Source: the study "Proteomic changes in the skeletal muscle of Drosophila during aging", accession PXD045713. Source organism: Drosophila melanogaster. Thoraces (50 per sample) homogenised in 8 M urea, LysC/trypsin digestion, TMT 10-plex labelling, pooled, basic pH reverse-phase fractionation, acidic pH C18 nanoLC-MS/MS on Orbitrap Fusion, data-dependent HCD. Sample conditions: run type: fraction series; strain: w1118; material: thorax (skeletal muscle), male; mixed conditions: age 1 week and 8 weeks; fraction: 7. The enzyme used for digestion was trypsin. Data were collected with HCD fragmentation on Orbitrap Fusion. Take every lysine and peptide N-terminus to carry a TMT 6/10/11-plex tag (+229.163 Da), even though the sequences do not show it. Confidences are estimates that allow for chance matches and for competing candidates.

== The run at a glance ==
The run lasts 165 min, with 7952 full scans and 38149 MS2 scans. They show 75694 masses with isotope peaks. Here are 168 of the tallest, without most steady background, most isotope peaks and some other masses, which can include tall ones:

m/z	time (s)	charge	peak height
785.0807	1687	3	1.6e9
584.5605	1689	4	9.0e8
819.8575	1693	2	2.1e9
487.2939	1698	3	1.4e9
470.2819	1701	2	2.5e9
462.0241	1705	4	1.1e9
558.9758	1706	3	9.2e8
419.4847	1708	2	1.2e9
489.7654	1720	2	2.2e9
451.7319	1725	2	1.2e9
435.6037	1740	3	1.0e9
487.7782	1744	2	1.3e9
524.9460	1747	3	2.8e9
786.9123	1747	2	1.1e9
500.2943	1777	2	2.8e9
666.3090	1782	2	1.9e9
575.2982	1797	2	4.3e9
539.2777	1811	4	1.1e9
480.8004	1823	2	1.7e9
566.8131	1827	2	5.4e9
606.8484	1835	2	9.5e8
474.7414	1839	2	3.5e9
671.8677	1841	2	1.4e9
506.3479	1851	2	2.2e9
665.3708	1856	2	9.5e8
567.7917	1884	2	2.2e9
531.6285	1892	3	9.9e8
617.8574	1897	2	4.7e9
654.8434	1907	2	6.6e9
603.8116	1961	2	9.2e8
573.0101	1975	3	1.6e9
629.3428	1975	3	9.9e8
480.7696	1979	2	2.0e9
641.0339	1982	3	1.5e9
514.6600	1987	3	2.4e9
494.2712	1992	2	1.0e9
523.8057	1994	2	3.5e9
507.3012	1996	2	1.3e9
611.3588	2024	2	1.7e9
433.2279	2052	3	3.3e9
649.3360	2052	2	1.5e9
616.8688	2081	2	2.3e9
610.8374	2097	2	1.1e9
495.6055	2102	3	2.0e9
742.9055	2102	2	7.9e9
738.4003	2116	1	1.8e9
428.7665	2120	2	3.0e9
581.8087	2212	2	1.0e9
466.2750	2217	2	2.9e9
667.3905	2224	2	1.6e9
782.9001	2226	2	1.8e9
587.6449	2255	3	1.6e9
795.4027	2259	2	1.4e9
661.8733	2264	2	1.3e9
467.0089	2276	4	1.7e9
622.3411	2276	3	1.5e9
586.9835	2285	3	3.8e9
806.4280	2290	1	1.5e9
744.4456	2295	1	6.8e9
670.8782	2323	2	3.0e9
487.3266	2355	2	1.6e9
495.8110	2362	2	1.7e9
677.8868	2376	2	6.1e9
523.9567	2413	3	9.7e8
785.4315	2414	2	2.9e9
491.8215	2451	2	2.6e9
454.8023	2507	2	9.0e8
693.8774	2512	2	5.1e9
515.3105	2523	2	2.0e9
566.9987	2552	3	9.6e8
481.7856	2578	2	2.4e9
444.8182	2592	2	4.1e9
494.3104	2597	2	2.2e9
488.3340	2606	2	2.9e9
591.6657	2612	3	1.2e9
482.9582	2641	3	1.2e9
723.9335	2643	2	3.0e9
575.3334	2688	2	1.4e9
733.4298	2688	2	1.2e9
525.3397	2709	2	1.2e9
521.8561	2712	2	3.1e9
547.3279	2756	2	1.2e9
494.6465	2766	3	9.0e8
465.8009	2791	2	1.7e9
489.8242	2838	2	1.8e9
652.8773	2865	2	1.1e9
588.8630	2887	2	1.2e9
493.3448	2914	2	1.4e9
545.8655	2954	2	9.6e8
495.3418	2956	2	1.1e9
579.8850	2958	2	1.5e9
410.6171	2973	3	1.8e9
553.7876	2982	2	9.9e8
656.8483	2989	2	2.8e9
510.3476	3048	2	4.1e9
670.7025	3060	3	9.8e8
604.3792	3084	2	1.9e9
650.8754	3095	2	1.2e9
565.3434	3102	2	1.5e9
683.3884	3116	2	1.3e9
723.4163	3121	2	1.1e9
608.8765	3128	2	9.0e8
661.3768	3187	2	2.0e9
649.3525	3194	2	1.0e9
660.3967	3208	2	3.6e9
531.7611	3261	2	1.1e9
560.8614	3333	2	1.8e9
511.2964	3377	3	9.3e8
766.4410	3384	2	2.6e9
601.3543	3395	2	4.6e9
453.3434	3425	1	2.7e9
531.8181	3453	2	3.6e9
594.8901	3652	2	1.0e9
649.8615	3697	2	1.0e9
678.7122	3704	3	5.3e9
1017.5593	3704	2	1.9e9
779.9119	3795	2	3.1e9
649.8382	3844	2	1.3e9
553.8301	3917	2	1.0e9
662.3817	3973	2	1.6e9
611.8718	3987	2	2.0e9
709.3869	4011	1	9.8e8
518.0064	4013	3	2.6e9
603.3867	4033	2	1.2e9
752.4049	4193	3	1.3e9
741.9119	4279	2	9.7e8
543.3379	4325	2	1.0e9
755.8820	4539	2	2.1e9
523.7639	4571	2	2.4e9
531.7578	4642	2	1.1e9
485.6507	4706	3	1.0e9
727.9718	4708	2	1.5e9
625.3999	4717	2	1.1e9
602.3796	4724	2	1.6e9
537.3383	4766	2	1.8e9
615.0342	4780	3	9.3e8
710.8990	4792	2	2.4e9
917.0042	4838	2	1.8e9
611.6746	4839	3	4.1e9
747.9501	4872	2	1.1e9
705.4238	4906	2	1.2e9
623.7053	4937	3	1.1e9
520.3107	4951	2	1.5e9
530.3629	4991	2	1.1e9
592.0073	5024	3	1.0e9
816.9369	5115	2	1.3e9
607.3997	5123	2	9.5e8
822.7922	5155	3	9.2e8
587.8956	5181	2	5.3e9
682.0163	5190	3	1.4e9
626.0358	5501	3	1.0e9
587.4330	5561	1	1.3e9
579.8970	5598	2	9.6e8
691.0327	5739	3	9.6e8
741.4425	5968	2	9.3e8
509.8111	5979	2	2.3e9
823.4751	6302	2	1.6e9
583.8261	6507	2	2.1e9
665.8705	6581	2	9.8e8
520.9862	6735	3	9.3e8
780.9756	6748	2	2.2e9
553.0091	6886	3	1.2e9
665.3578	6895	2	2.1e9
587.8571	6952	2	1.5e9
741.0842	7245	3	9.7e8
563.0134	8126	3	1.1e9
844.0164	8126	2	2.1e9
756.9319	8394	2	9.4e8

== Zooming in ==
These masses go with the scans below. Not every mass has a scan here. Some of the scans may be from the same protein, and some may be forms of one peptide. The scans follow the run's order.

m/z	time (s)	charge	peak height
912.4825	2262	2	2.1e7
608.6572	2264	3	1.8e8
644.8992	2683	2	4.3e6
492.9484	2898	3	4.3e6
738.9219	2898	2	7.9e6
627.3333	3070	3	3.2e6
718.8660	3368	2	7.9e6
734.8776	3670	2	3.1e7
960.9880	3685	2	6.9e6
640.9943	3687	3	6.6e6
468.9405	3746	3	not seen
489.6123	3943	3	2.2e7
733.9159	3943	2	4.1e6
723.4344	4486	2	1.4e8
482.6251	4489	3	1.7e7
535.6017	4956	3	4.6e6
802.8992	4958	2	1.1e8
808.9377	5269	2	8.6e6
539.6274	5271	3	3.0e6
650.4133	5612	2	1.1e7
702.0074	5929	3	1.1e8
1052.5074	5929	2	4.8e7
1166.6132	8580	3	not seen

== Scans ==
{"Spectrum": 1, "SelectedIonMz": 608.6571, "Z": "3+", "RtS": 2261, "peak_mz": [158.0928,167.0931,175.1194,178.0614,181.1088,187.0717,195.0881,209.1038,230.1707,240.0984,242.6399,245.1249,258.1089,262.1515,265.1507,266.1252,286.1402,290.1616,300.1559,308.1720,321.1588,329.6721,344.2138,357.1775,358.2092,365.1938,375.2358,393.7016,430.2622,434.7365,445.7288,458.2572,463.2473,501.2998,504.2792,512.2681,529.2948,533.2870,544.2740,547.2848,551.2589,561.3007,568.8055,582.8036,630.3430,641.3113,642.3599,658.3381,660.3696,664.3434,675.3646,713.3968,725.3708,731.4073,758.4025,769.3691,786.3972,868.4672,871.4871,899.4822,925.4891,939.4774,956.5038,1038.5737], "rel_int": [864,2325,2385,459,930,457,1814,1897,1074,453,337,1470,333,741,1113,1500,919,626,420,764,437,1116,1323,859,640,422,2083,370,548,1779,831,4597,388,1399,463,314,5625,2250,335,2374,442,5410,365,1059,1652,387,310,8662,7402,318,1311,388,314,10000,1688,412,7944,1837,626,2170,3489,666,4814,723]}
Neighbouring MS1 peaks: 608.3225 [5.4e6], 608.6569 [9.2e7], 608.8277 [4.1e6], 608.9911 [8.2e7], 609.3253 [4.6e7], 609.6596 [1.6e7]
Potential peptides: {"NNAEQLGHAVGEISR": "confident, 99%"}
Source protein: Rhea, isoform B (rhea, Q9VSL8)
Identified fragments:
175.1194 → y1
262.1515 → y2
375.2358 → y3
504.2792 → y4
561.3007 → y5
660.3696 → y6
731.4073 → y7
868.4672 → y8
434.7365 → y8++
925.4891 → y9
463.2473 → y9++
1038.5737 → y10
344.2138 → b1
458.2572 → b2
529.2948 → b3
658.3381 → b4
786.3972 → b5
899.4822 → b6
956.5038 → b7
547.2848 → b8++
582.8036 → b9++
725.3708 → b12++
158.0928 → y1-NH3
245.1249 → y2-NH3
358.2092 → y3-NH3
544.2740 → y5-NH3
642.3599 → y6-H2O
713.3968 → y7-H2O
512.2681 → b3-NH3
641.3113 → b4-NH3
769.3691 → b5-NH3
939.4774 → b7-NH3
430.2622 → a2
501.2998 → a3
630.3430 → a4
758.4025 → a5
871.4871 → a6
167.0931 → internal-GH-CO
181.1088 → internal-HA-CO
187.0717 → internal-GE
195.0881 → internal-GH
209.1038 → internal-HA
240.0984 → internal-EQ-H2O
258.1089 → internal-EQ
266.1252 → internal-GHA
286.1402 → internal-VGE
300.1559 → internal-GEI
308.1720 → internal-LGH
357.1775 → internal-AVGE
365.1938 → internal-GHAV
230.1707 → cleaved tag

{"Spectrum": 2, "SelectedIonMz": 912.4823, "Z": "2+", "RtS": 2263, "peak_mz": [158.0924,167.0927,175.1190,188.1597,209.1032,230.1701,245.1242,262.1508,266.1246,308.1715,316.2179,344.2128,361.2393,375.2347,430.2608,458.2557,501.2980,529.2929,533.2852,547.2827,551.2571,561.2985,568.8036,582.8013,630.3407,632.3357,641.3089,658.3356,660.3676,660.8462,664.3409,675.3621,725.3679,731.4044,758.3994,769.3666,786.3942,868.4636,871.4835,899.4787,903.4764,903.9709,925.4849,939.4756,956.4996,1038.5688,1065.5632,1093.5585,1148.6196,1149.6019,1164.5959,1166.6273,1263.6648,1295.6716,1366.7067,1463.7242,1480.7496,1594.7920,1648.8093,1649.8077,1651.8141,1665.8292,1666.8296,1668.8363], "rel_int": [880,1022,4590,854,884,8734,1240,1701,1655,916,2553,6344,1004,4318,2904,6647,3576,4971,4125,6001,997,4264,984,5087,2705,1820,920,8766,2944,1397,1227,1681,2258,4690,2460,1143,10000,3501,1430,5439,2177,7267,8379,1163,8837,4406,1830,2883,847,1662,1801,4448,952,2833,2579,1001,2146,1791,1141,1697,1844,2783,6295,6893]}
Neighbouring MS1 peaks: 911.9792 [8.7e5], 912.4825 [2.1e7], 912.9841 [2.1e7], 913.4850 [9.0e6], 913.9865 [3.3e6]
The same neutral mass as scan 1, in a different charge state and at about the same time. Shared peaks include that scan's y2, y3, y5, y6, y7, y8, y9 and y10.
Potential peptides: {"NNAEQLGHAVGEISR": "confident, 99%"}
Source protein: Rhea, isoform B (rhea, Q9VSL8)
Identified fragments:
175.1190 → y1
262.1508 → y2
375.2347 → y3
561.2985 → y5
660.3676 → y6
731.4044 → y7
868.4636 → y8
925.4849 → y9
1038.5688 → y10
1166.6273 → y11
1295.6716 → y12
1366.7067 → y13
1480.7496 → y14
344.2128 → b1
458.2557 → b2
529.2929 → b3
658.3356 → b4
786.3942 → b5
899.4787 → b6
956.4996 → b7
1093.5585 → b8
547.2827 → b8++
1164.5959 → b9
582.8013 → b9++
1263.6648 → b10
632.3357 → b10++
660.8462 → b11++
725.3679 → b12++
158.0924 → y1-NH3
245.1242 → y2-NH3
1148.6196 → y11-H2O
1149.6019 → y11-NH3
1463.7242 → y14-NH3
641.3089 → b4-NH3
769.3666 → b5-NH3
939.4756 → b7-NH3
316.2179 → a1
430.2608 → a2
501.2980 → a3
630.3407 → a4
758.3994 → a5
871.4835 → a6
1065.5632 → a8
903.4764 → p-H2O++
903.9709 → p-NH3++
209.1032 → internal-HA
266.1246 → internal-GHA
308.1715 → internal-LGH
230.1701 → cleaved tag

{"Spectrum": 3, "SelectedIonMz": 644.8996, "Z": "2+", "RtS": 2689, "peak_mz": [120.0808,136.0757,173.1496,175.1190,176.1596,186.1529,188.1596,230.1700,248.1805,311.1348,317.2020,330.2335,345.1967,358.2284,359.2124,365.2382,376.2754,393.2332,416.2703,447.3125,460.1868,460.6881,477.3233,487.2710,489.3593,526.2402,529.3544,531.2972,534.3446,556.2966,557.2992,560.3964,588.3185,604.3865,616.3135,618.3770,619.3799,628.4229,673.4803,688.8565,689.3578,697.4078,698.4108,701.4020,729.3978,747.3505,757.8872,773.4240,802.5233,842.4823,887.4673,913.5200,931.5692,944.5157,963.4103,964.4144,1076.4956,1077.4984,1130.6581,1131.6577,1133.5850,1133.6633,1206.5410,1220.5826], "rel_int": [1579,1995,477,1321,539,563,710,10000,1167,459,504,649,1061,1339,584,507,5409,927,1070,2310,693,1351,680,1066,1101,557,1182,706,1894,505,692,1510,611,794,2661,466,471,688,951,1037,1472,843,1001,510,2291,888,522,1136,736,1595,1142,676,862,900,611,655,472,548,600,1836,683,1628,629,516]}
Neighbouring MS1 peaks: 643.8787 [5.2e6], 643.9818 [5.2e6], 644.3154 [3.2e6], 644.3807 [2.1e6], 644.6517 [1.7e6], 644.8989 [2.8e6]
Potential peptides: {"QEEIIAK": "confident, 99%"}
Source protein: Uncharacterized protein, isoform D (CG12167, A0A0B4KF34)
Identified fragments:
376.2754 → y1
447.3125 → y2
560.3964 → y3
673.4803 → y4
802.5233 → y5
931.5692 → y6
358.2284 → b1
487.2710 → b2
616.3135 → b3
729.3978 → b4
842.4823 → b5
913.5200 → b6
330.2335 → a1
588.3185 → a3
701.4020 → a4
230.1700 → cleaved tag

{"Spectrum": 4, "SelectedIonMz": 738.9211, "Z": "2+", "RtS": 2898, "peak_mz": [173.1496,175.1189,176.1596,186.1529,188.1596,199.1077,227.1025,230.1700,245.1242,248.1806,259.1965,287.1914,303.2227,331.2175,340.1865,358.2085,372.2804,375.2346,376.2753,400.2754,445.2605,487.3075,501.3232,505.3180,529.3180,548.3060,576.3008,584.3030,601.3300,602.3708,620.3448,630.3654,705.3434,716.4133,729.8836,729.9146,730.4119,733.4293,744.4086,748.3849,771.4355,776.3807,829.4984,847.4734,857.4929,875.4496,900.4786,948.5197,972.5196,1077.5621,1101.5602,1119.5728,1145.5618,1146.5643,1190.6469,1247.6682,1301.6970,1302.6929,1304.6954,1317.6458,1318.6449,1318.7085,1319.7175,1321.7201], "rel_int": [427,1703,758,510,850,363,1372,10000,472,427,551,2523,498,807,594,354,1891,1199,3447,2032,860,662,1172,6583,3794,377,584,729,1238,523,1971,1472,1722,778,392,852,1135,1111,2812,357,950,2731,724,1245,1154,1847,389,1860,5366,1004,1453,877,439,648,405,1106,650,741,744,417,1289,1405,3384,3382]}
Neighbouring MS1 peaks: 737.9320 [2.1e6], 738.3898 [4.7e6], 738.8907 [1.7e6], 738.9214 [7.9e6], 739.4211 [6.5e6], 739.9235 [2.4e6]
Potential peptides: {"GLETNLDEK": "confident, 99%"}
Source protein: Liprin-alpha, isoform E (Liprin-alpha, M9PCD4)
Identified fragments:
376.2753 → y1
505.3180 → y2
620.3448 → y3
733.4293 → y4
847.4734 → y5
948.5197 → y6
1077.5621 → y7
1190.6469 → y8
287.1914 → b1
400.2754 → b2
529.3180 → b3
630.3654 → b4
744.4086 → b5
857.4929 → b6
972.5196 → b7
1101.5602 → b8
487.3075 → y2-H2O
259.1965 → a1
372.2804 → a2
501.3232 → a3
602.3708 → a4
716.4133 → a5
829.4984 → a6
729.9146 → p-H2O++
730.4119 → p-NH3++
230.1700 → cleaved tag

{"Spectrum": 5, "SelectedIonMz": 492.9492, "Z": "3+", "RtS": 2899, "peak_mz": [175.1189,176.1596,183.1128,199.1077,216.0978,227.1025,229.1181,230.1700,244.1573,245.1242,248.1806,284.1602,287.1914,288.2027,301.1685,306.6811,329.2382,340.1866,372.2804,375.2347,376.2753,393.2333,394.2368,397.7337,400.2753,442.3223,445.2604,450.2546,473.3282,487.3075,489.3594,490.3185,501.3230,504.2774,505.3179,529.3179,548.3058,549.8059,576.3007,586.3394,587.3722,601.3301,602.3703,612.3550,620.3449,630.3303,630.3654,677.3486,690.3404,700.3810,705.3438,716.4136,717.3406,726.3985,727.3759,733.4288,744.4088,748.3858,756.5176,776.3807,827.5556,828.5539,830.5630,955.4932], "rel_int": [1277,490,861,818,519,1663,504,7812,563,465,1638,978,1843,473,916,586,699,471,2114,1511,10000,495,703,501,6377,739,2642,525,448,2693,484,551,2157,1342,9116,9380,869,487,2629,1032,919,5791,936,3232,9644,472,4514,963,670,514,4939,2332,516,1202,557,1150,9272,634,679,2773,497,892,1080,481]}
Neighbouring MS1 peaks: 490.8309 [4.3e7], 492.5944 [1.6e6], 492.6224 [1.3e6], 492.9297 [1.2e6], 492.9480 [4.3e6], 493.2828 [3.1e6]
The same neutral mass as scan 4, in a different charge state and at about the same time. Shared peaks include scan 4's b2, b3, b4, b5, y1, y2, y3 and y4.
Potential peptides: {"GLETNLDEK": "confident, 99%"}
Source protein: Liprin-alpha, isoform E (Liprin-alpha, M9PCD4)
Identified fragments:
376.2753 → y1
505.3179 → y2
620.3449 → y3
733.4288 → y4
287.1914 → b1
400.2753 → b2
529.3179 → b3
630.3654 → b4
744.4088 → b5
487.3075 → y2-H2O
244.1573 → y2-H2O++
612.3550 → b4-H2O
726.3985 → b5-H2O
727.3759 → b5-NH3
955.4932 → b7-NH3
372.2804 → a2
501.3230 → a3
602.3703 → a4
716.4136 → a5
216.0978 → internal-TN
229.1181 → internal-LD
230.1700 → cleaved tag

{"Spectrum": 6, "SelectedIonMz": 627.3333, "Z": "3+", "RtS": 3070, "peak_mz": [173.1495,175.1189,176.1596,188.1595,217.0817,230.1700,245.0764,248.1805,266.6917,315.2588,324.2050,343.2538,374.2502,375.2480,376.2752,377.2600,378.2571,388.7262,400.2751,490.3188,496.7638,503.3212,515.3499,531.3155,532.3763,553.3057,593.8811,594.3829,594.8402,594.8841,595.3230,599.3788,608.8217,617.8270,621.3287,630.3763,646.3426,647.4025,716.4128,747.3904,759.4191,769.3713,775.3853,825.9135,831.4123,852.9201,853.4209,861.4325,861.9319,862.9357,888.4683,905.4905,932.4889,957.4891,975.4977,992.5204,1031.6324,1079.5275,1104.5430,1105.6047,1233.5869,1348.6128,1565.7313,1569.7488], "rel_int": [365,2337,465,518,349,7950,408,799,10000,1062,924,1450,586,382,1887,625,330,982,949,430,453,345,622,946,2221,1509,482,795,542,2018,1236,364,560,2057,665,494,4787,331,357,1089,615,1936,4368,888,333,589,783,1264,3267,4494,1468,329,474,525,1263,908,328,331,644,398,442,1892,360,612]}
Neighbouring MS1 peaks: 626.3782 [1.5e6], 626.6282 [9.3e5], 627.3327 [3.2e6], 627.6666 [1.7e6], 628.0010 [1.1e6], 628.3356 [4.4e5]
Potential peptides: {"SANWSLSEEDRK": "confident, 99%"}
Source protein: Uncharacterized protein CG5098 (CG5098, Q6AWG9)
Identified fragments:
376.2752 → y1
532.3763 → y2
266.6917 → y2++
647.4025 → y3
324.2050 → y3++
388.7262 → y4++
905.4905 → y5
992.5204 → y6
496.7638 → y6++
1105.6047 → y7
553.3057 → y7++
775.3853 → b5
888.4683 → b6
1104.5430 → b8
1233.5869 → b9
1348.6128 → b10
515.3499 → y2-NH3
630.3763 → y3-NH3
759.4191 → y4-NH3
957.4891 → b7-H2O
621.3287 → p-H2O+++
230.1700 → cleaved tag

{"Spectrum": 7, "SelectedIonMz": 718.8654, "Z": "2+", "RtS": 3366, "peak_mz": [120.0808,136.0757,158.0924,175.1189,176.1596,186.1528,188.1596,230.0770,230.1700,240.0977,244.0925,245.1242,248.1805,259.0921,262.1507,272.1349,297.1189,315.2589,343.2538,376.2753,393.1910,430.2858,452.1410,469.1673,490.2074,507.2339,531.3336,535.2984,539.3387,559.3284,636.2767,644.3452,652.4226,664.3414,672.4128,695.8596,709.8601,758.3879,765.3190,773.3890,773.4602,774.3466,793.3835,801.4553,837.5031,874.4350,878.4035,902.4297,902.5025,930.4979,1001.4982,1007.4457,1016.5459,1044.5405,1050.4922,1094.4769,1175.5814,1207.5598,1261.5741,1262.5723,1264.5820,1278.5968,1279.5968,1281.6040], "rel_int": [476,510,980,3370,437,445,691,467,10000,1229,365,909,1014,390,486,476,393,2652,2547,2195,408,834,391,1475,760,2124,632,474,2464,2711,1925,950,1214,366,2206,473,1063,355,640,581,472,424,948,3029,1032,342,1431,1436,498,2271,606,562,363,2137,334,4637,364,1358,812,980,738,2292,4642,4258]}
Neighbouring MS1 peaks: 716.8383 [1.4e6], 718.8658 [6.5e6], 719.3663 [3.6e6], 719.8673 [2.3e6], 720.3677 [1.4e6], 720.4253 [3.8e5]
Potential peptides: {"ISELEENMSR": "confident, 99%"}
Source protein: Liprin-alpha, isoform E (Liprin-alpha, M9PCD4)
Identified fragments:
175.1189 → y1
262.1507 → y2
393.1910 → y3
507.2339 → y4
636.2767 → y5
765.3190 → y6
878.4035 → y7
1007.4457 → y8
1094.4769 → y9
343.2538 → b1
430.2858 → b2
559.3284 → b3
672.4128 → b4
801.4553 → b5
930.4979 → b6
1044.5405 → b7
1175.5814 → b8
158.0924 → y1-NH3
245.1242 → y2-NH3
490.2074 → y4-NH3
315.2589 → a1
531.3336 → a3
773.4602 → a5
902.5025 → a6
1016.5459 → a7
709.8601 → p-H2O++
244.0925 → internal-EN
259.0921 → internal-EE
230.1700 → cleaved tag

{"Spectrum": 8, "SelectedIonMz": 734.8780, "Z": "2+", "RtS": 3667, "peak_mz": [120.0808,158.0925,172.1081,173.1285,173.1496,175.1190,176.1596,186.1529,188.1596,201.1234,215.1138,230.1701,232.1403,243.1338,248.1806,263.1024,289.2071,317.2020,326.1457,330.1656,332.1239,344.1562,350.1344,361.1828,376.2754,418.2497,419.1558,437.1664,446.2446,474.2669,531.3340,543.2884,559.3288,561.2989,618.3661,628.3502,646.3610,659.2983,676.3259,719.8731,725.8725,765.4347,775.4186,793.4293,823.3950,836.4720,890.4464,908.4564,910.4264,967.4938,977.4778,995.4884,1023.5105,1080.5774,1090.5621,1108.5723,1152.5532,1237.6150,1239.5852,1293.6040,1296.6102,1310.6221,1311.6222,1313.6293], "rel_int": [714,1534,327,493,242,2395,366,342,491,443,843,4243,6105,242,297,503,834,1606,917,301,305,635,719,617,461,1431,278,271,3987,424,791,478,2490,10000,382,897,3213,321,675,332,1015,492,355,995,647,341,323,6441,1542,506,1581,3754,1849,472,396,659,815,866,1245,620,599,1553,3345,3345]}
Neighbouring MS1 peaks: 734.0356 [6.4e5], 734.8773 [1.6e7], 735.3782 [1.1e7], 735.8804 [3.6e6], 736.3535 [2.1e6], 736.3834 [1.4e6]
Potential peptides: {"SELSFDSIEGR": "confident, 99%"}
Source protein: Arouser, isoform A (aru, Q8IPW1)
Identified fragments:
175.1190 → y1
232.1403 → y2
361.1828 → y3
474.2669 → y4
561.2989 → y5
676.3259 → y6
823.3950 → y7
910.4264 → y8
1023.5105 → y9
1152.5532 → y10
317.2020 → b1
446.2446 → b2
559.3288 → b3
646.3610 → b4
793.4293 → b5
908.4564 → b6
995.4884 → b7
1108.5723 → b8
1237.6150 → b9
158.0925 → y1-NH3
215.1138 → y2-NH3
344.1562 → y3-NH3
543.2884 → y5-H2O
659.2983 → y6-NH3
628.3502 → b4-H2O
775.4186 → b5-H2O
890.4464 → b6-H2O
977.4778 → b7-H2O
1090.5621 → b8-H2O
289.2071 → a1
418.2497 → a2
531.3340 → a3
618.3661 → a4
765.4347 → a5
967.4938 → a7
1080.5774 → a8
725.8725 → p-H2O++
173.1285 → internal-LS-CO
201.1234 → internal-LS
243.1338 → internal-EL
263.1024 → internal-FD
330.1656 → internal-ELS
332.1239 → internal-SFD-H2O
350.1344 → internal-SFD
437.1664 → internal-SFDS
120.0808 → immonium F
230.1701 → cleaved tag

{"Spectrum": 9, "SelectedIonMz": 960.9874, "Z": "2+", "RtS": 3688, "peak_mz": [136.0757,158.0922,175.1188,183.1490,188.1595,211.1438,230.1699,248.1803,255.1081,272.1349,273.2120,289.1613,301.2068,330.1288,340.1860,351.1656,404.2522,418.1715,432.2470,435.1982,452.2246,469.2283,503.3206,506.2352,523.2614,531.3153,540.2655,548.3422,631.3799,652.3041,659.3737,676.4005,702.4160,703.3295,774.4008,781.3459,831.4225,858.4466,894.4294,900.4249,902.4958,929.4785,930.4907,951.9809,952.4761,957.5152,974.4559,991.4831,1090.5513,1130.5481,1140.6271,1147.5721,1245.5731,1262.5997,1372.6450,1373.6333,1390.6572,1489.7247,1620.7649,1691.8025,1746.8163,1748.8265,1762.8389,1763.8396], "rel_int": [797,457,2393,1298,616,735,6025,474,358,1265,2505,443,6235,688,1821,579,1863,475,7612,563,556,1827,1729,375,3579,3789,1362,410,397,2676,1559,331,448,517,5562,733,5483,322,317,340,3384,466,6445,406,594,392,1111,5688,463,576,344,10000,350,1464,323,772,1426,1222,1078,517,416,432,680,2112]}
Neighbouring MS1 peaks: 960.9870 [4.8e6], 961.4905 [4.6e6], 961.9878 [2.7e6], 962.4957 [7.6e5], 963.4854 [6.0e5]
Potential peptides: {"AMVQDGVPIEEAYNR": "confident, 99%"}
Source protein: Malic enzyme (Men-b, E1JIZ4)
Identified fragments:
175.1188 → y1
289.1613 → y2
452.2246 → y3
523.2614 → y4
652.3041 → y5
781.3459 → y6
894.4294 → y7
991.4831 → y8
1090.5513 → y9
1147.5721 → y10
1262.5997 → y11
1390.6572 → y12
1489.7247 → y13
1620.7649 → y14
301.2068 → b1
432.2470 → b2
531.3153 → b3
659.3737 → b4
774.4008 → b5
831.4225 → b6
930.4907 → b7
1140.6271 → b9
158.0922 → y1-NH3
272.1349 → y2-NH3
435.1982 → y3-NH3
506.2352 → y4-NH3
974.4559 → y8-NH3
1130.5481 → y10-NH3
1245.5731 → y11-NH3
1372.6450 → y12-H2O
1373.6333 → y12-NH3
273.2120 → a1
404.2522 → a2
503.3206 → a3
631.3799 → a4
902.4958 → a7
951.9809 → p-H2O++
952.4761 → p-NH3++
183.1490 → internal-PI-CO
211.1438 → internal-PI
330.1288 → internal-EEA
340.1860 → internal-PIE
469.2283 → internal-PIEE
540.2655 → internal-PIEEA
703.3295 → internal-PIEEAY
136.0757 → immonium Y
230.1699 → cleaved tag

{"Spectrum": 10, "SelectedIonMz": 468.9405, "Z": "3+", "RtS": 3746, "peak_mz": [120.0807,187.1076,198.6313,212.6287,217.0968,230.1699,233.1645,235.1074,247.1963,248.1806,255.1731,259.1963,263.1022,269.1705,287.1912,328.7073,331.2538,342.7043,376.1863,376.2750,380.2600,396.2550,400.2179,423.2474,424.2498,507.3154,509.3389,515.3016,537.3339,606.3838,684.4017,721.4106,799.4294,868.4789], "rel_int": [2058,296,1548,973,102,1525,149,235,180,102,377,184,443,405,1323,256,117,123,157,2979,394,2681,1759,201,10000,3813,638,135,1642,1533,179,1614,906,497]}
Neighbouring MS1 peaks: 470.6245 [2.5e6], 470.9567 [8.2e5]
Potential peptides: {"GHIFDVMK": "confident, 99%"}
Source protein: Malic enzyme (Men-b, E1JIZ4)
Identified fragments:
376.2750 → y1
507.3154 → y2
606.3838 → y3
721.4106 → y4
868.4789 → y5
287.1912 → b1
424.2498 → b2
212.6287 → b2++
537.3339 → b3
269.1705 → b3++
684.4017 → b4
342.7043 → b4++
799.4294 → b5
400.2179 → b5++
259.1963 → a1
396.2550 → a2
509.3389 → a3
235.1074 → internal-FD-CO
263.1022 → internal-FD
376.1863 → internal-IFD
120.0807 → immonium F
230.1699 → cleaved tag

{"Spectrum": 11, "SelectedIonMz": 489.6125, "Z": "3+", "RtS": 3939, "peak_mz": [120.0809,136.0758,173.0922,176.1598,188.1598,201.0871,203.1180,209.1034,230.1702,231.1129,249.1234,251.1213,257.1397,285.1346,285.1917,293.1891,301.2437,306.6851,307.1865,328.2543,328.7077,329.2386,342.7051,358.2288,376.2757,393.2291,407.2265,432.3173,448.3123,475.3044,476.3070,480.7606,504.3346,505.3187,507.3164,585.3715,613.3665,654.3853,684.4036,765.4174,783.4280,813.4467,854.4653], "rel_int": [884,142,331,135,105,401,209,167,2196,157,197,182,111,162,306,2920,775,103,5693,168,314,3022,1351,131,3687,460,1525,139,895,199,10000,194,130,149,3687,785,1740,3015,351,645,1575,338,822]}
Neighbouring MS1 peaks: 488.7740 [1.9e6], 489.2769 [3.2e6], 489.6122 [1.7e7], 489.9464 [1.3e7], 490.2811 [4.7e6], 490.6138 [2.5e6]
Potential peptides: {"VFHAEFMK": "confident, 99%"}
Source protein: alanine transaminase (Alat, Q9VYD9)
Identified fragments:
376.2757 → y1
507.3164 → y2
654.3853 → y3
783.4280 → y4
854.4653 → y5
329.2386 → b1
476.3070 → b2
613.3665 → b3
307.1865 → b3++
684.4036 → b4
342.7051 → b4++
813.4467 → b5
407.2265 → b5++
480.7606 → b6++
765.4174 → y4-H2O
301.2437 → a1
448.3123 → a2
585.3715 → a3
173.0922 → internal-AE-CO
201.0871 → internal-AE
209.1034 → internal-HA
257.1397 → internal-FH-CO
285.1346 → internal-FH
120.0809 → immonium F
230.1702 → cleaved tag

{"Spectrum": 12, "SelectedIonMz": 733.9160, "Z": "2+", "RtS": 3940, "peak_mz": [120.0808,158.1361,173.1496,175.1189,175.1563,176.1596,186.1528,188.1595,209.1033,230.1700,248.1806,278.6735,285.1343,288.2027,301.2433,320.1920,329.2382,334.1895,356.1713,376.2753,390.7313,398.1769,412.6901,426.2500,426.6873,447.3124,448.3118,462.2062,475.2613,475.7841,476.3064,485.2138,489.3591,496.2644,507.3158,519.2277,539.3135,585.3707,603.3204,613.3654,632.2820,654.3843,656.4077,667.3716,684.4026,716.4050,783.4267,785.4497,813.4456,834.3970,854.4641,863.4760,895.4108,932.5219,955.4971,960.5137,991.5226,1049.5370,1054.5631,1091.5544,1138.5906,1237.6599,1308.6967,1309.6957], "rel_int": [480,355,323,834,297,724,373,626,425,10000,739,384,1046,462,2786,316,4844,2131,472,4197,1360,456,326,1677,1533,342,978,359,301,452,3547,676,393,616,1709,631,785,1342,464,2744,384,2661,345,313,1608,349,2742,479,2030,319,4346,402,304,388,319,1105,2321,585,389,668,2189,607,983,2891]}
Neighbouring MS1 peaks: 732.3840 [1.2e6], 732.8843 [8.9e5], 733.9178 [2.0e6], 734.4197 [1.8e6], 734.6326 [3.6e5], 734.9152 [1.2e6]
Same neutral mass as scan 11, in a different charge state and at about the same time. Shared peaks include that scan's b3, b4, b5, y1, y2, y3, y4 and y5.
Potential peptides: {"VFHAEFMK": "confident, 99%"}
Source protein: alanine transaminase (Alat, Q9VYD9)
Identified fragments:
376.2753 → y1
507.3158 → y2
654.3843 → y3
783.4267 → y4
854.4641 → y5
991.5226 → y6
496.2644 → y6++
1138.5906 → y7
329.2382 → b1
476.3064 → b2
613.3654 → b3
684.4026 → b4
813.4456 → b5
960.5137 → b6
1091.5544 → b7
301.2433 → a1
448.3118 → a2
585.3707 → a3
656.4077 → a4
785.4497 → a5
932.5219 → a6
209.1033 → internal-HA
285.1343 → internal-FH
356.1713 → internal-FHA
485.2138 → internal-FHAE
120.0808 → immonium F
230.1700 → cleaved tag

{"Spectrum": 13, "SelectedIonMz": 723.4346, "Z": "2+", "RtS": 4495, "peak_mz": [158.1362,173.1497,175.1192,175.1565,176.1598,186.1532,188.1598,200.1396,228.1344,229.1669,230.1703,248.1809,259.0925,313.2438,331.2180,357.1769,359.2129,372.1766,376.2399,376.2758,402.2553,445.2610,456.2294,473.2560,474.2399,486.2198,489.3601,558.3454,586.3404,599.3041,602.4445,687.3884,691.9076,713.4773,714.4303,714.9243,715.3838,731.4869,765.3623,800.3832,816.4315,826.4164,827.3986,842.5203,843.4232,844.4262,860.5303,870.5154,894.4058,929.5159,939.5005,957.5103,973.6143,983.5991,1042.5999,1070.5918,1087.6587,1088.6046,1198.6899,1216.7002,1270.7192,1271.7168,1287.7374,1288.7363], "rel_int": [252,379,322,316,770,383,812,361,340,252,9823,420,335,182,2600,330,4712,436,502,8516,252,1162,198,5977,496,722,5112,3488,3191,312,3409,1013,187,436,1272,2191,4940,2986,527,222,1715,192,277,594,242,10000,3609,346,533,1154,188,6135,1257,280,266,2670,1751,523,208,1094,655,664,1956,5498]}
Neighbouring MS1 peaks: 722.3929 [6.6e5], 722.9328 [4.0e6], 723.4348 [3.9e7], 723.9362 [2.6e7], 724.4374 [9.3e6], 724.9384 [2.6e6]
Potential peptides: {"ENIEEIIK": "confident, 99%"}
Source protein: alanine transaminase (Alat, Q9VYD9)
Identified fragments:
376.2758 → y1
489.3601 → y2
602.4445 → y3
731.4869 → y4
860.5303 → y5
973.6143 → y6
1087.6587 → y7
359.2129 → b1
473.2560 → b2
586.3404 → b3
715.3838 → b4
844.4262 → b5
957.5103 → b6
1070.5918 → b7
713.4773 → y4-H2O
842.5203 → y5-H2O
456.2294 → b2-NH3
826.4164 → b5-H2O
827.3986 → b5-NH3
939.5005 → b6-H2O
331.2180 → a1
445.2610 → a2
558.3454 → a3
687.3884 → a4
816.4315 → a5
929.5159 → a6
1042.5999 → a7
714.4303 → p-H2O++
714.9243 → p-NH3++
200.1396 → internal-NI-CO
228.1344 → internal-NI
259.0925 → internal-EE
357.1769 → internal-NIE
372.1766 → internal-IEE
486.2198 → internal-NIEE
230.1703 → cleaved tag

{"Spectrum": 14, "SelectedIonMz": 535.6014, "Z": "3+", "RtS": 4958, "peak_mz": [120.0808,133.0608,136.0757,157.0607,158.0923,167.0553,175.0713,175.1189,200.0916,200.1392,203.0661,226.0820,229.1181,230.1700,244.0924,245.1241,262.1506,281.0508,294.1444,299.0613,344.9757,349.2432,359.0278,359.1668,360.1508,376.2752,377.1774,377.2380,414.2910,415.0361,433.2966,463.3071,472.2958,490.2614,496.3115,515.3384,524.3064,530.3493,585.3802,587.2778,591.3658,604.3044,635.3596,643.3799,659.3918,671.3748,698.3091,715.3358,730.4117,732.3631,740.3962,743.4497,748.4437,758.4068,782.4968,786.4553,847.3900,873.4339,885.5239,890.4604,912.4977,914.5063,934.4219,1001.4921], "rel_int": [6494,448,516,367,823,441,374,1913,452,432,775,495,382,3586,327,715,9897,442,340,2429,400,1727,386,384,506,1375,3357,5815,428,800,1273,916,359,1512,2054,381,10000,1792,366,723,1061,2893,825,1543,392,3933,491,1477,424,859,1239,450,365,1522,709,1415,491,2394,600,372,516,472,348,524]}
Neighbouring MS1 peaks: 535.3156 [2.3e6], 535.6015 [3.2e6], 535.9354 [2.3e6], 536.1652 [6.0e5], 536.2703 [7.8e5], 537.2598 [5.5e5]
Potential peptides: {"FFFSDQNIDSR": "confident, 99%"}
Source protein: Rhea, isoform B (rhea, Q9VSL8)
Identified fragments:
175.1189 → y1
262.1506 → y2
377.1774 → y3
490.2614 → y4
604.3044 → y5
732.3631 → y6
847.3900 → y7
934.4219 → y8
377.2380 → b1
524.3064 → b2
671.3748 → b3
758.4068 → b4
873.4339 → b5
1001.4921 → b6
158.0923 → y1-NH3
245.1241 → y2-NH3
359.1668 → y3-H2O
360.1508 → y3-NH3
587.2778 → y5-NH3
294.1444 → y5-NH3++
715.3358 → y6-NH3
740.3962 → b4-H2O
349.2432 → a1
496.3115 → a2
643.3799 → a3
730.4117 → a4
175.0713 → internal-SD-CO
203.0661 → internal-SD
229.1181 → internal-ID
244.0924 → internal-DQ
120.0808 → immonium F
230.1700 → cleaved tag

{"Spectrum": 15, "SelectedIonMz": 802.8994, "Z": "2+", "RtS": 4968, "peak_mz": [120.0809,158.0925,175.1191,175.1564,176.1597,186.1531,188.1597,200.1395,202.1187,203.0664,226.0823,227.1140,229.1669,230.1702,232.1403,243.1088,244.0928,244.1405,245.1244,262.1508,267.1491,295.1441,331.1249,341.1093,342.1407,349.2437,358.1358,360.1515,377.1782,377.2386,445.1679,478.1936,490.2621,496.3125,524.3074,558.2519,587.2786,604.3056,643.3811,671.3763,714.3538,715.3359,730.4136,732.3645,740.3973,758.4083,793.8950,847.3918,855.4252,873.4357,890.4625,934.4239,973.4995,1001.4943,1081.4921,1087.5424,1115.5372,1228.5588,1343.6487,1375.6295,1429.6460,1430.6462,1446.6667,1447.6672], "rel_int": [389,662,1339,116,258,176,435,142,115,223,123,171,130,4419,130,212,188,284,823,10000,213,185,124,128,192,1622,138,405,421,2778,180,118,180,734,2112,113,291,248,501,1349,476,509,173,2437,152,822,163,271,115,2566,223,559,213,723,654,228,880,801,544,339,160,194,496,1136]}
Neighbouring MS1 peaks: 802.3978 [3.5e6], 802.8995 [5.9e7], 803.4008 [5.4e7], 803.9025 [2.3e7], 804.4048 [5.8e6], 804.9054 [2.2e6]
Same neutral mass as scan 14, in a different charge state and at about the same time. Recurring here: that scan's y1, y2, y3, y4, y5, y6, y7 and y8.
Potential peptides: {"FFFSDQNIDSR": "confident, 99%"}
Source protein: Rhea, isoform B (rhea, Q9VSL8)
Identified fragments:
175.1191 → y1
262.1508 → y2
377.1782 → y3
490.2621 → y4
604.3056 → y5
732.3645 → y6
847.3918 → y7
934.4239 → y8
1081.4921 → y9
1228.5588 → y10
377.2386 → b1
524.3074 → b2
671.3763 → b3
758.4083 → b4
873.4357 → b5
1001.4943 → b6
1115.5372 → b7
1343.6487 → b9
158.0925 → y1-NH3
244.1405 → y2-H2O
245.1244 → y2-NH3
360.1515 → y3-NH3
587.2786 → y5-NH3
714.3538 → y6-H2O
715.3359 → y6-NH3
740.3973 → b4-H2O
855.4252 → b5-H2O
349.2437 → a1
496.3125 → a2
643.3811 → a3
730.4136 → a4
973.4995 → a6
1087.5424 → a7
793.8950 → p-H2O++
203.0664 → internal-SD
243.1088 → internal-QN
244.0928 → internal-DQ
267.1491 → internal-FF-CO
295.1441 → internal-FF
331.1249 → internal-SDQ
358.1358 → internal-DQN
445.1679 → internal-SDQN
478.1936 → internal-FSDQ
120.0809 → immonium F
230.1702 → cleaved tag

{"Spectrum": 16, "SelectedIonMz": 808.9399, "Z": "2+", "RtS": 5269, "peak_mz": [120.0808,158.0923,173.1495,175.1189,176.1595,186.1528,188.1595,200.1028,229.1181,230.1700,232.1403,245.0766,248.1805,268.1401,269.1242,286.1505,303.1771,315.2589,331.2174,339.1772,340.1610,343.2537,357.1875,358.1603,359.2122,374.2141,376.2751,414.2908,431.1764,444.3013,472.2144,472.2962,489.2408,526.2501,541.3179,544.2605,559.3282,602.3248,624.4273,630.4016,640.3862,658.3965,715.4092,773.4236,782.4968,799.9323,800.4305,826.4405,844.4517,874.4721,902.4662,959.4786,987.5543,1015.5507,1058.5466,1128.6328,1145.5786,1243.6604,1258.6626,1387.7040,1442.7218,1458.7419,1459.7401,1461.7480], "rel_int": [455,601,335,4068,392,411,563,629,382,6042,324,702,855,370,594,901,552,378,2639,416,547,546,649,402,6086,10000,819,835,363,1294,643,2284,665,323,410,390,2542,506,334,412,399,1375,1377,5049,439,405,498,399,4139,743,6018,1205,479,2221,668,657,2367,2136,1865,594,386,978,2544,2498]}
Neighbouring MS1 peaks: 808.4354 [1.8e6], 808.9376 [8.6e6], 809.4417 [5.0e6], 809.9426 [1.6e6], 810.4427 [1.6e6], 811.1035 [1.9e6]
Potential peptides: {"EISVDEILDAQR": "confident, 99%"}
Source protein: U6 snRNA-associated Sm-like protein LSm1 (CG4279, Q4V6R8)
Identified fragments:
175.1189 → y1
303.1771 → y2
374.2141 → y3
489.2408 → y4
602.3248 → y5
715.4092 → y6
844.4517 → y7
959.4786 → y8
1058.5466 → y9
1145.5786 → y10
1258.6626 → y11
359.2122 → b1
472.2962 → b2
559.3282 → b3
658.3965 → b4
773.4236 → b5
902.4662 → b6
1015.5507 → b7
1128.6328 → b8
1243.6604 → b9
158.0923 → y1-NH3
286.1505 → y2-NH3
357.1875 → y3-NH3
472.2144 → y4-NH3
826.4405 → y7-H2O
541.3179 → b3-H2O
640.3862 → b4-H2O
331.2174 → a1
444.3013 → a2
630.4016 → a4
874.4721 → a6
987.5543 → a7
799.9323 → p-H2O++
800.4305 → p-NH3++
200.1028 → internal-AQ
229.1181 → internal-LD
245.0766 → internal-DE
358.1603 → internal-DEI
431.1764 → internal-SVDE
230.1700 → cleaved tag

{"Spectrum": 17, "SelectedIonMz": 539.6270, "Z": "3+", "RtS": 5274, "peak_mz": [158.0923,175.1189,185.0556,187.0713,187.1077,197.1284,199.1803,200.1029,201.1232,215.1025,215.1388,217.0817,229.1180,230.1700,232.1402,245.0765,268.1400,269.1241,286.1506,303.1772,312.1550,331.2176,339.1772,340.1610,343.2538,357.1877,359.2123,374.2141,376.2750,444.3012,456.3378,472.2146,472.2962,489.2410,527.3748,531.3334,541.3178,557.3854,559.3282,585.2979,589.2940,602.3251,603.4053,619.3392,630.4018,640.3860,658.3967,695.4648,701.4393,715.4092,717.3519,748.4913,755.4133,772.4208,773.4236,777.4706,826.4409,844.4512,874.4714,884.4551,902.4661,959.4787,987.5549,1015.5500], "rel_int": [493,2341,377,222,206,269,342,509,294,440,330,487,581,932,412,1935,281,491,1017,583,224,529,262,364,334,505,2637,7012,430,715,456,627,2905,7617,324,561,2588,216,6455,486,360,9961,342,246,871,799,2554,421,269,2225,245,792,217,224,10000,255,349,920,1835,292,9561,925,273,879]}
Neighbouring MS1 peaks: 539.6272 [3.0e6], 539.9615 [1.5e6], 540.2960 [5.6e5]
Same neutral mass as scan 16, in a different charge state and at about the same time. The peaks in common include that scan's y1, y2, y3, y4, y5, y6, y7 and y8.
Potential peptides: {"EISVDEILDAQR": "confident, 99%"}
Source protein: U6 snRNA-associated Sm-like protein LSm1 (CG4279, Q4V6R8)
Identified fragments:
175.1189 → y1
303.1772 → y2
374.2141 → y3
489.2410 → y4
602.3251 → y5
715.4092 → y6
844.4512 → y7
959.4787 → y8
359.2123 → b1
472.2962 → b2
559.3282 → b3
658.3967 → b4
773.4236 → b5
902.4661 → b6
1015.5500 → b7
158.0923 → y1-NH3
286.1506 → y2-NH3
357.1877 → y3-NH3
472.2146 → y4-NH3
585.2979 → y5-NH3
826.4409 → y7-H2O
541.3178 → b3-H2O
640.3860 → b4-H2O
755.4133 → b5-H2O
884.4551 → b6-H2O
331.2176 → a1
444.3012 → a2
531.3334 → a3
630.4018 → a4
874.4714 → a6
987.5549 → a7
187.0713 → internal-DA
187.1077 → internal-SV
200.1029 → internal-AQ
201.1232 → internal-IS
215.1025 → internal-VD
217.0817 → internal-DE-CO
229.1180 → internal-LD
245.0765 → internal-DE
230.1700 → cleaved tag

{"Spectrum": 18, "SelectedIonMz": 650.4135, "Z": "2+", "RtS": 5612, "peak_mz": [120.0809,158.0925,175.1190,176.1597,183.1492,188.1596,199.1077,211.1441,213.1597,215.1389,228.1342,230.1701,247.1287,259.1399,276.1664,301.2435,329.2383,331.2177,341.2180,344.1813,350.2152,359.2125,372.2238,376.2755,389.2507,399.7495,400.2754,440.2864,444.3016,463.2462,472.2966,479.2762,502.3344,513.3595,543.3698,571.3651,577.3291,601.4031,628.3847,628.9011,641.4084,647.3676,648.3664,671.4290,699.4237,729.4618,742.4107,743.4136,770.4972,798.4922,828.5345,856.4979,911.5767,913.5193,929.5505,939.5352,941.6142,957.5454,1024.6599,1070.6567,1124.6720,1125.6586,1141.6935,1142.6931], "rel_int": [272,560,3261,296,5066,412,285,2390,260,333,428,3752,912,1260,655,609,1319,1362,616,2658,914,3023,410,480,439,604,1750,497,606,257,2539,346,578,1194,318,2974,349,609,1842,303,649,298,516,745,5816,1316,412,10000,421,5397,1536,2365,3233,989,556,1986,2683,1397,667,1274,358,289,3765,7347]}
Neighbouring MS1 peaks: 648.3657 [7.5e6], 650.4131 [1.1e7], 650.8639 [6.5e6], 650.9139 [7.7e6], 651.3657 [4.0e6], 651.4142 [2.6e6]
Potential peptides: {"ELVQVLITR": "confident, 99%"}
Source protein: Nucleic-acid-binding protein from mobile element jockey (gag, P21330)
Identified fragments:
175.1190 → y1
276.1664 → y2
389.2507 → y3
502.3344 → y4
601.4031 → y5
729.4618 → y6
828.5345 → y7
941.6142 → y8
359.2125 → b1
472.2966 → b2
571.3651 → b3
699.4237 → b4
798.4922 → b5
911.5767 → b6
1024.6599 → b7
158.0925 → y1-NH3
259.1399 → y2-NH3
372.2238 → y3-NH3
331.2177 → a1
444.3016 → a2
543.3698 → a3
671.4290 → a4
770.4972 → a5
641.4084 → p-H2O++
341.2180 → internal-LVQ
440.2864 → internal-LVQV
230.1701 → cleaved tag

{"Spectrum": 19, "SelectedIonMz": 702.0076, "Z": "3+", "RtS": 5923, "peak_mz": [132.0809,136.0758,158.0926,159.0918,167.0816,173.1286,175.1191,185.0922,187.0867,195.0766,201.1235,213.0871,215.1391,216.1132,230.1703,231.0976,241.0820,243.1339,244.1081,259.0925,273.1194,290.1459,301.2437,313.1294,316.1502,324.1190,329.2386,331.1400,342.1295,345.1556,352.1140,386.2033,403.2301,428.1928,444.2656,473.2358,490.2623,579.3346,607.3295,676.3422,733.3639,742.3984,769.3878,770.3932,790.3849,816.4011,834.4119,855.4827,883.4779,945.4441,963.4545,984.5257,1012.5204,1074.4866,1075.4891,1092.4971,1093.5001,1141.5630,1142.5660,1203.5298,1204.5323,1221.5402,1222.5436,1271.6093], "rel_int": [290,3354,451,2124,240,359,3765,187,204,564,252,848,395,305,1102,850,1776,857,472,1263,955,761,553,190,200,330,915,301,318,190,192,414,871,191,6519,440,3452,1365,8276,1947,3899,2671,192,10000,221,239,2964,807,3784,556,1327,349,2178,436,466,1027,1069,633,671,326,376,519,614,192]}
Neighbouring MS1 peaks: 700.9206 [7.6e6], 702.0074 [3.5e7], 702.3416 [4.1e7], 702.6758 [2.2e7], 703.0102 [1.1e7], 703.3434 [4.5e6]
Potential peptides: {"VDYYLEEETGWSLDR": "confident, 99%"}
Source protein: alanine transaminase (Alat, Q9VYD9)
Identified fragments:
175.1191 → y1
290.1459 → y2
403.2301 → y3
490.2623 → y4
676.3422 → y5
733.3639 → y6
834.4119 → y7
963.4545 → y8
1092.4971 → y9
1221.5402 → y10
329.2386 → b1
444.2656 → b2
607.3295 → b3
770.3932 → b4
883.4779 → b5
1012.5204 → b6
1141.5630 → b7
158.0926 → y1-NH3
273.1194 → y2-NH3
386.2033 → y3-NH3
473.2358 → y4-NH3
816.4011 → y7-H2O
945.4441 → y8-H2O
1074.4866 → y9-H2O
1203.5298 → y10-H2O
301.2437 → a1
579.3346 → a3
742.3984 → a4
855.4827 → a5
984.5257 → a6
173.1286 → internal-SL-CO
201.1235 → internal-SL
213.0871 → internal-ET-H2O
215.1391 → internal-LE-CO
216.1132 → internal-GW-CO
231.0976 → internal-ET
241.0820 → internal-EE-H2O
243.1339 → internal-LE
244.1081 → internal-GW
259.0925 → internal-EE
313.1294 → internal-GWS-H2O
316.1502 → internal-SLD
331.1400 → internal-GWS
345.1556 → internal-TGW
136.0758 → immonium Y
159.0918 → immonium W
230.1703 → cleaved tag
1075.4891 → y9-H2O iso1
1093.5001 → y9 iso1
1142.5660 → b7 iso1
1204.5323 → y10-H2O iso1
1222.5436 → y10 iso1

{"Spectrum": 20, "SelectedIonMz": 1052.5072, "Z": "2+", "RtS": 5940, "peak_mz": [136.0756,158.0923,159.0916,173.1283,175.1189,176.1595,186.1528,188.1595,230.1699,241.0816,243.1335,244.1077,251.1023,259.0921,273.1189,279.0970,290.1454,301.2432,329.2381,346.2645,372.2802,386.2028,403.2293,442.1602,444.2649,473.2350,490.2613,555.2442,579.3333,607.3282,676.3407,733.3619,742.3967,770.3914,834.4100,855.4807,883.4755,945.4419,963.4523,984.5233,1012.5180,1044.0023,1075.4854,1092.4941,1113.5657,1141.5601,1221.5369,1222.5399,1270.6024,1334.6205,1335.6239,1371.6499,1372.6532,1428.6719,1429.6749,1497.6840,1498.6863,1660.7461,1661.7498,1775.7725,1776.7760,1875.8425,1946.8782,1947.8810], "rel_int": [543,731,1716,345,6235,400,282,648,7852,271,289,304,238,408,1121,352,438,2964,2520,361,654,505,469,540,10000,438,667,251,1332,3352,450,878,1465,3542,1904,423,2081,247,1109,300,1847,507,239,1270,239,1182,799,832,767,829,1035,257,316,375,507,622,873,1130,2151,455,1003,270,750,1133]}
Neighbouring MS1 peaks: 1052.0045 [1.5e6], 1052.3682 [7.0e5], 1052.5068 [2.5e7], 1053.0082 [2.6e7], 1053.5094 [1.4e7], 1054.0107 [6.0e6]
Same neutral mass as scan 19, in a different charge state and at about the same time. Recurring here: that scan's y3, y4, y5, y6, y7, y8, y9 and y10.
Potential peptides: {"VDYYLEEETGWSLDR": "confident, 99%"}
Source protein: alanine transaminase (Alat, Q9VYD9)
Identified fragments:
175.1189 → y1
290.1454 → y2
403.2293 → y3
490.2613 → y4
676.3407 → y5
733.3619 → y6
834.4100 → y7
963.4523 → y8
1092.4941 → y9
1221.5369 → y10
1334.6205 → y11
1497.6840 → y12
1660.7461 → y13
1775.7725 → y14
329.2381 → b1
444.2649 → b2
607.3282 → b3
770.3914 → b4
883.4755 → b5
1012.5180 → b6
1141.5601 → b7
1270.6024 → b8
1371.6499 → b9
1428.6719 → b10
158.0923 → y1-NH3
273.1189 → y2-NH3
386.2028 → y3-NH3
473.2350 → y4-NH3
945.4419 → y8-H2O
301.2432 → a1
579.3333 → a3
742.3967 → a4
855.4807 → a5
984.5233 → a6
1113.5657 → a7
1044.0023 → p-NH3++
241.0816 → internal-EE-H2O
243.1335 → internal-LE
244.1077 → internal-GW
251.1023 → internal-DY-CO
259.0921 → internal-EE
279.0970 → internal-DY
442.1602 → internal-DYY
555.2442 → internal-DYYL
136.0756 → immonium Y
159.0916 → immonium W
230.1699 → cleaved tag
1222.5399 → y10 iso1
1335.6239 → y11 iso1
1372.6532 → b9 iso1
1429.6749 → b10 iso1
1498.6863 → y12 iso1
1661.7498 → y13 iso1

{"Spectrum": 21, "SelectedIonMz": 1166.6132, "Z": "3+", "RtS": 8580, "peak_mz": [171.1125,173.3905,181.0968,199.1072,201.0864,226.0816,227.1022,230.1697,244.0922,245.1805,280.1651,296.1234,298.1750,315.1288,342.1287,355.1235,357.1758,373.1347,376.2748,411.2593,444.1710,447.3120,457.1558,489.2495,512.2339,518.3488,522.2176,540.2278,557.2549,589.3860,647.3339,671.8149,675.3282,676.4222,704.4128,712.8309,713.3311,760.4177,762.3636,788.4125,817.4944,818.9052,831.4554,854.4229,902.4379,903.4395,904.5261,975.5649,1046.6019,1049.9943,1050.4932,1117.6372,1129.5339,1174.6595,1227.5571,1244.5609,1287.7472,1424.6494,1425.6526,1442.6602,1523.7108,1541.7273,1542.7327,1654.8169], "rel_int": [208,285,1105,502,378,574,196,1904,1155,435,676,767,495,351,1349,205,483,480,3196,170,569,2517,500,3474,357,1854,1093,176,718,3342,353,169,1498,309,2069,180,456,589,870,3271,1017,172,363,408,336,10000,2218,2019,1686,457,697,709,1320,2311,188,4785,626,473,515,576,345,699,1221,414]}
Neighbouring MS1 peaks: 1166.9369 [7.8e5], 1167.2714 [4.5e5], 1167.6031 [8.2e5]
Potential peptides: {"GSDWIDPEDPTVIAENELLGAAASIDAAAK": "probable, 90%"}
Source protein: Rhea, isoform B (rhea, Q9VSL8)
Identified fragments:
376.2748 → y1
447.3120 → y2
518.3488 → y3
589.3860 → y4
704.4128 → y5
817.4944 → y6
904.5261 → y7
975.5649 → y8
1046.6019 → y9
1117.6372 → y10
1174.6595 → y11
1287.7472 → y12
489.2495 → b3
675.3282 → b4
788.4125 → b5
903.4395 → b6
1129.5339 → b8
1244.5609 → b9
1442.6602 → b11
1541.7273 → b12
1654.8169 → b13
1424.6494 → b11-H2O
1523.7108 → b12-H2O
647.3339 → a4
760.4177 → a5
171.1125 → internal-LG
181.0968 → internal-PT-H2O
199.1072 → internal-PT
201.0864 → internal-AE
226.0816 → internal-EN-H2O
227.1022 → internal-PE
244.0922 → internal-EN
280.1651 → internal-PTV-H2O
298.1750 → internal-PTV
315.1288 → internal-AEN
342.1287 → internal-DPE
355.1235 → internal-ENE-H2O
357.1758 → internal-NEL
373.1347 → internal-ENE
411.2593 → internal-PTVI
444.1710 → internal-AENE
457.1558 → internal-DPED
540.2278 → internal-PEDPT
230.1697 → cleaved tag
1425.6526 → b11-H2O iso1
1542.7327 → b12 iso1

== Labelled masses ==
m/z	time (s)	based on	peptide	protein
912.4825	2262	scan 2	NNAEQLGHAVGEISR	rhea
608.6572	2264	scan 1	NNAEQLGHAVGEISR	rhea
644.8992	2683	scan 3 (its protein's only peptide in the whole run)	QEEIIAK	Uncharacterized protein, isoform D (A0A0B4KF34) (rests on one peptide)
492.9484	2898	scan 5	GLETNLDEK	Liprin-alpha
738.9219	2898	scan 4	GLETNLDEK	Liprin-alpha
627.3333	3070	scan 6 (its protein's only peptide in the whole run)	SANWSLSEEDRK	CG5098 (rests on one peptide)
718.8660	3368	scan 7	ISELEENMSR	Liprin-alpha
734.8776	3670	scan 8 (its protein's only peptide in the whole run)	SELSFDSIEGR	aru (rests on one peptide)
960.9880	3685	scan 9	AMVQDGVPIEEAYNR	Men-b
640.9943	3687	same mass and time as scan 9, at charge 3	AMVQDGVPIEEAYNR	Men-b
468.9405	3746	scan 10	GHIFDVMK	Men-b
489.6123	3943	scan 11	VFHAEFMK	Alat
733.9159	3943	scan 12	VFHAEFMK	Alat
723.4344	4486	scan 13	ENIEEIIK	Alat
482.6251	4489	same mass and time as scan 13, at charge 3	ENIEEIIK	Alat
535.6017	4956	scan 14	FFFSDQNIDSR	rhea
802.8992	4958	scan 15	FFFSDQNIDSR	rhea
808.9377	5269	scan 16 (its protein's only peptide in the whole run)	EISVDEILDAQR	U6 snRNA-associated Sm-like protein LSm1 (Q4V6R8) (rests on one peptide)
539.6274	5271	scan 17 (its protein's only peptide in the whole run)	EISVDEILDAQR	U6 snRNA-associated Sm-like protein LSm1 (Q4V6R8) (rests on one peptide)
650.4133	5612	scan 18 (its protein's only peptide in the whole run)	ELVQVLITR	gag (rests on one peptide)
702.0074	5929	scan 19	VDYYLEEETGWSLDR	Alat
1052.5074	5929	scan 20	VDYYLEEETGWSLDR	Alat
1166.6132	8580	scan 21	GSDWIDPEDPTVIAENELLGAAASIDAAAK	rhea

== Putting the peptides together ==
- Scans 1, 2, 14, 15 and 21: 3 peptides of Rhea, isoform B (rhea, Q9VSL8). These scans cover residues 205-215, 1729-1743 and 2296-2325 of its 2836 residues.
- Scans 4, 5 and 7: 2 peptides of Liprin-alpha, isoform E (Liprin-alpha, M9PCD4). These scans cover residues 287-296 and 422-430 of its 1214 residues.
- Scans 9 and 10: 2 peptides of Malic enzyme (Men-b, E1JIZ4). These scans cover residues 169-176 and 354-368 of its 624 residues.
- Scans 11, 12, 13, 19 and 20: 3 peptides of alanine transaminase (Alat, Q9VYD9). These scans cover residues 284-298, 333-340 and 565-572 of its 575 residues.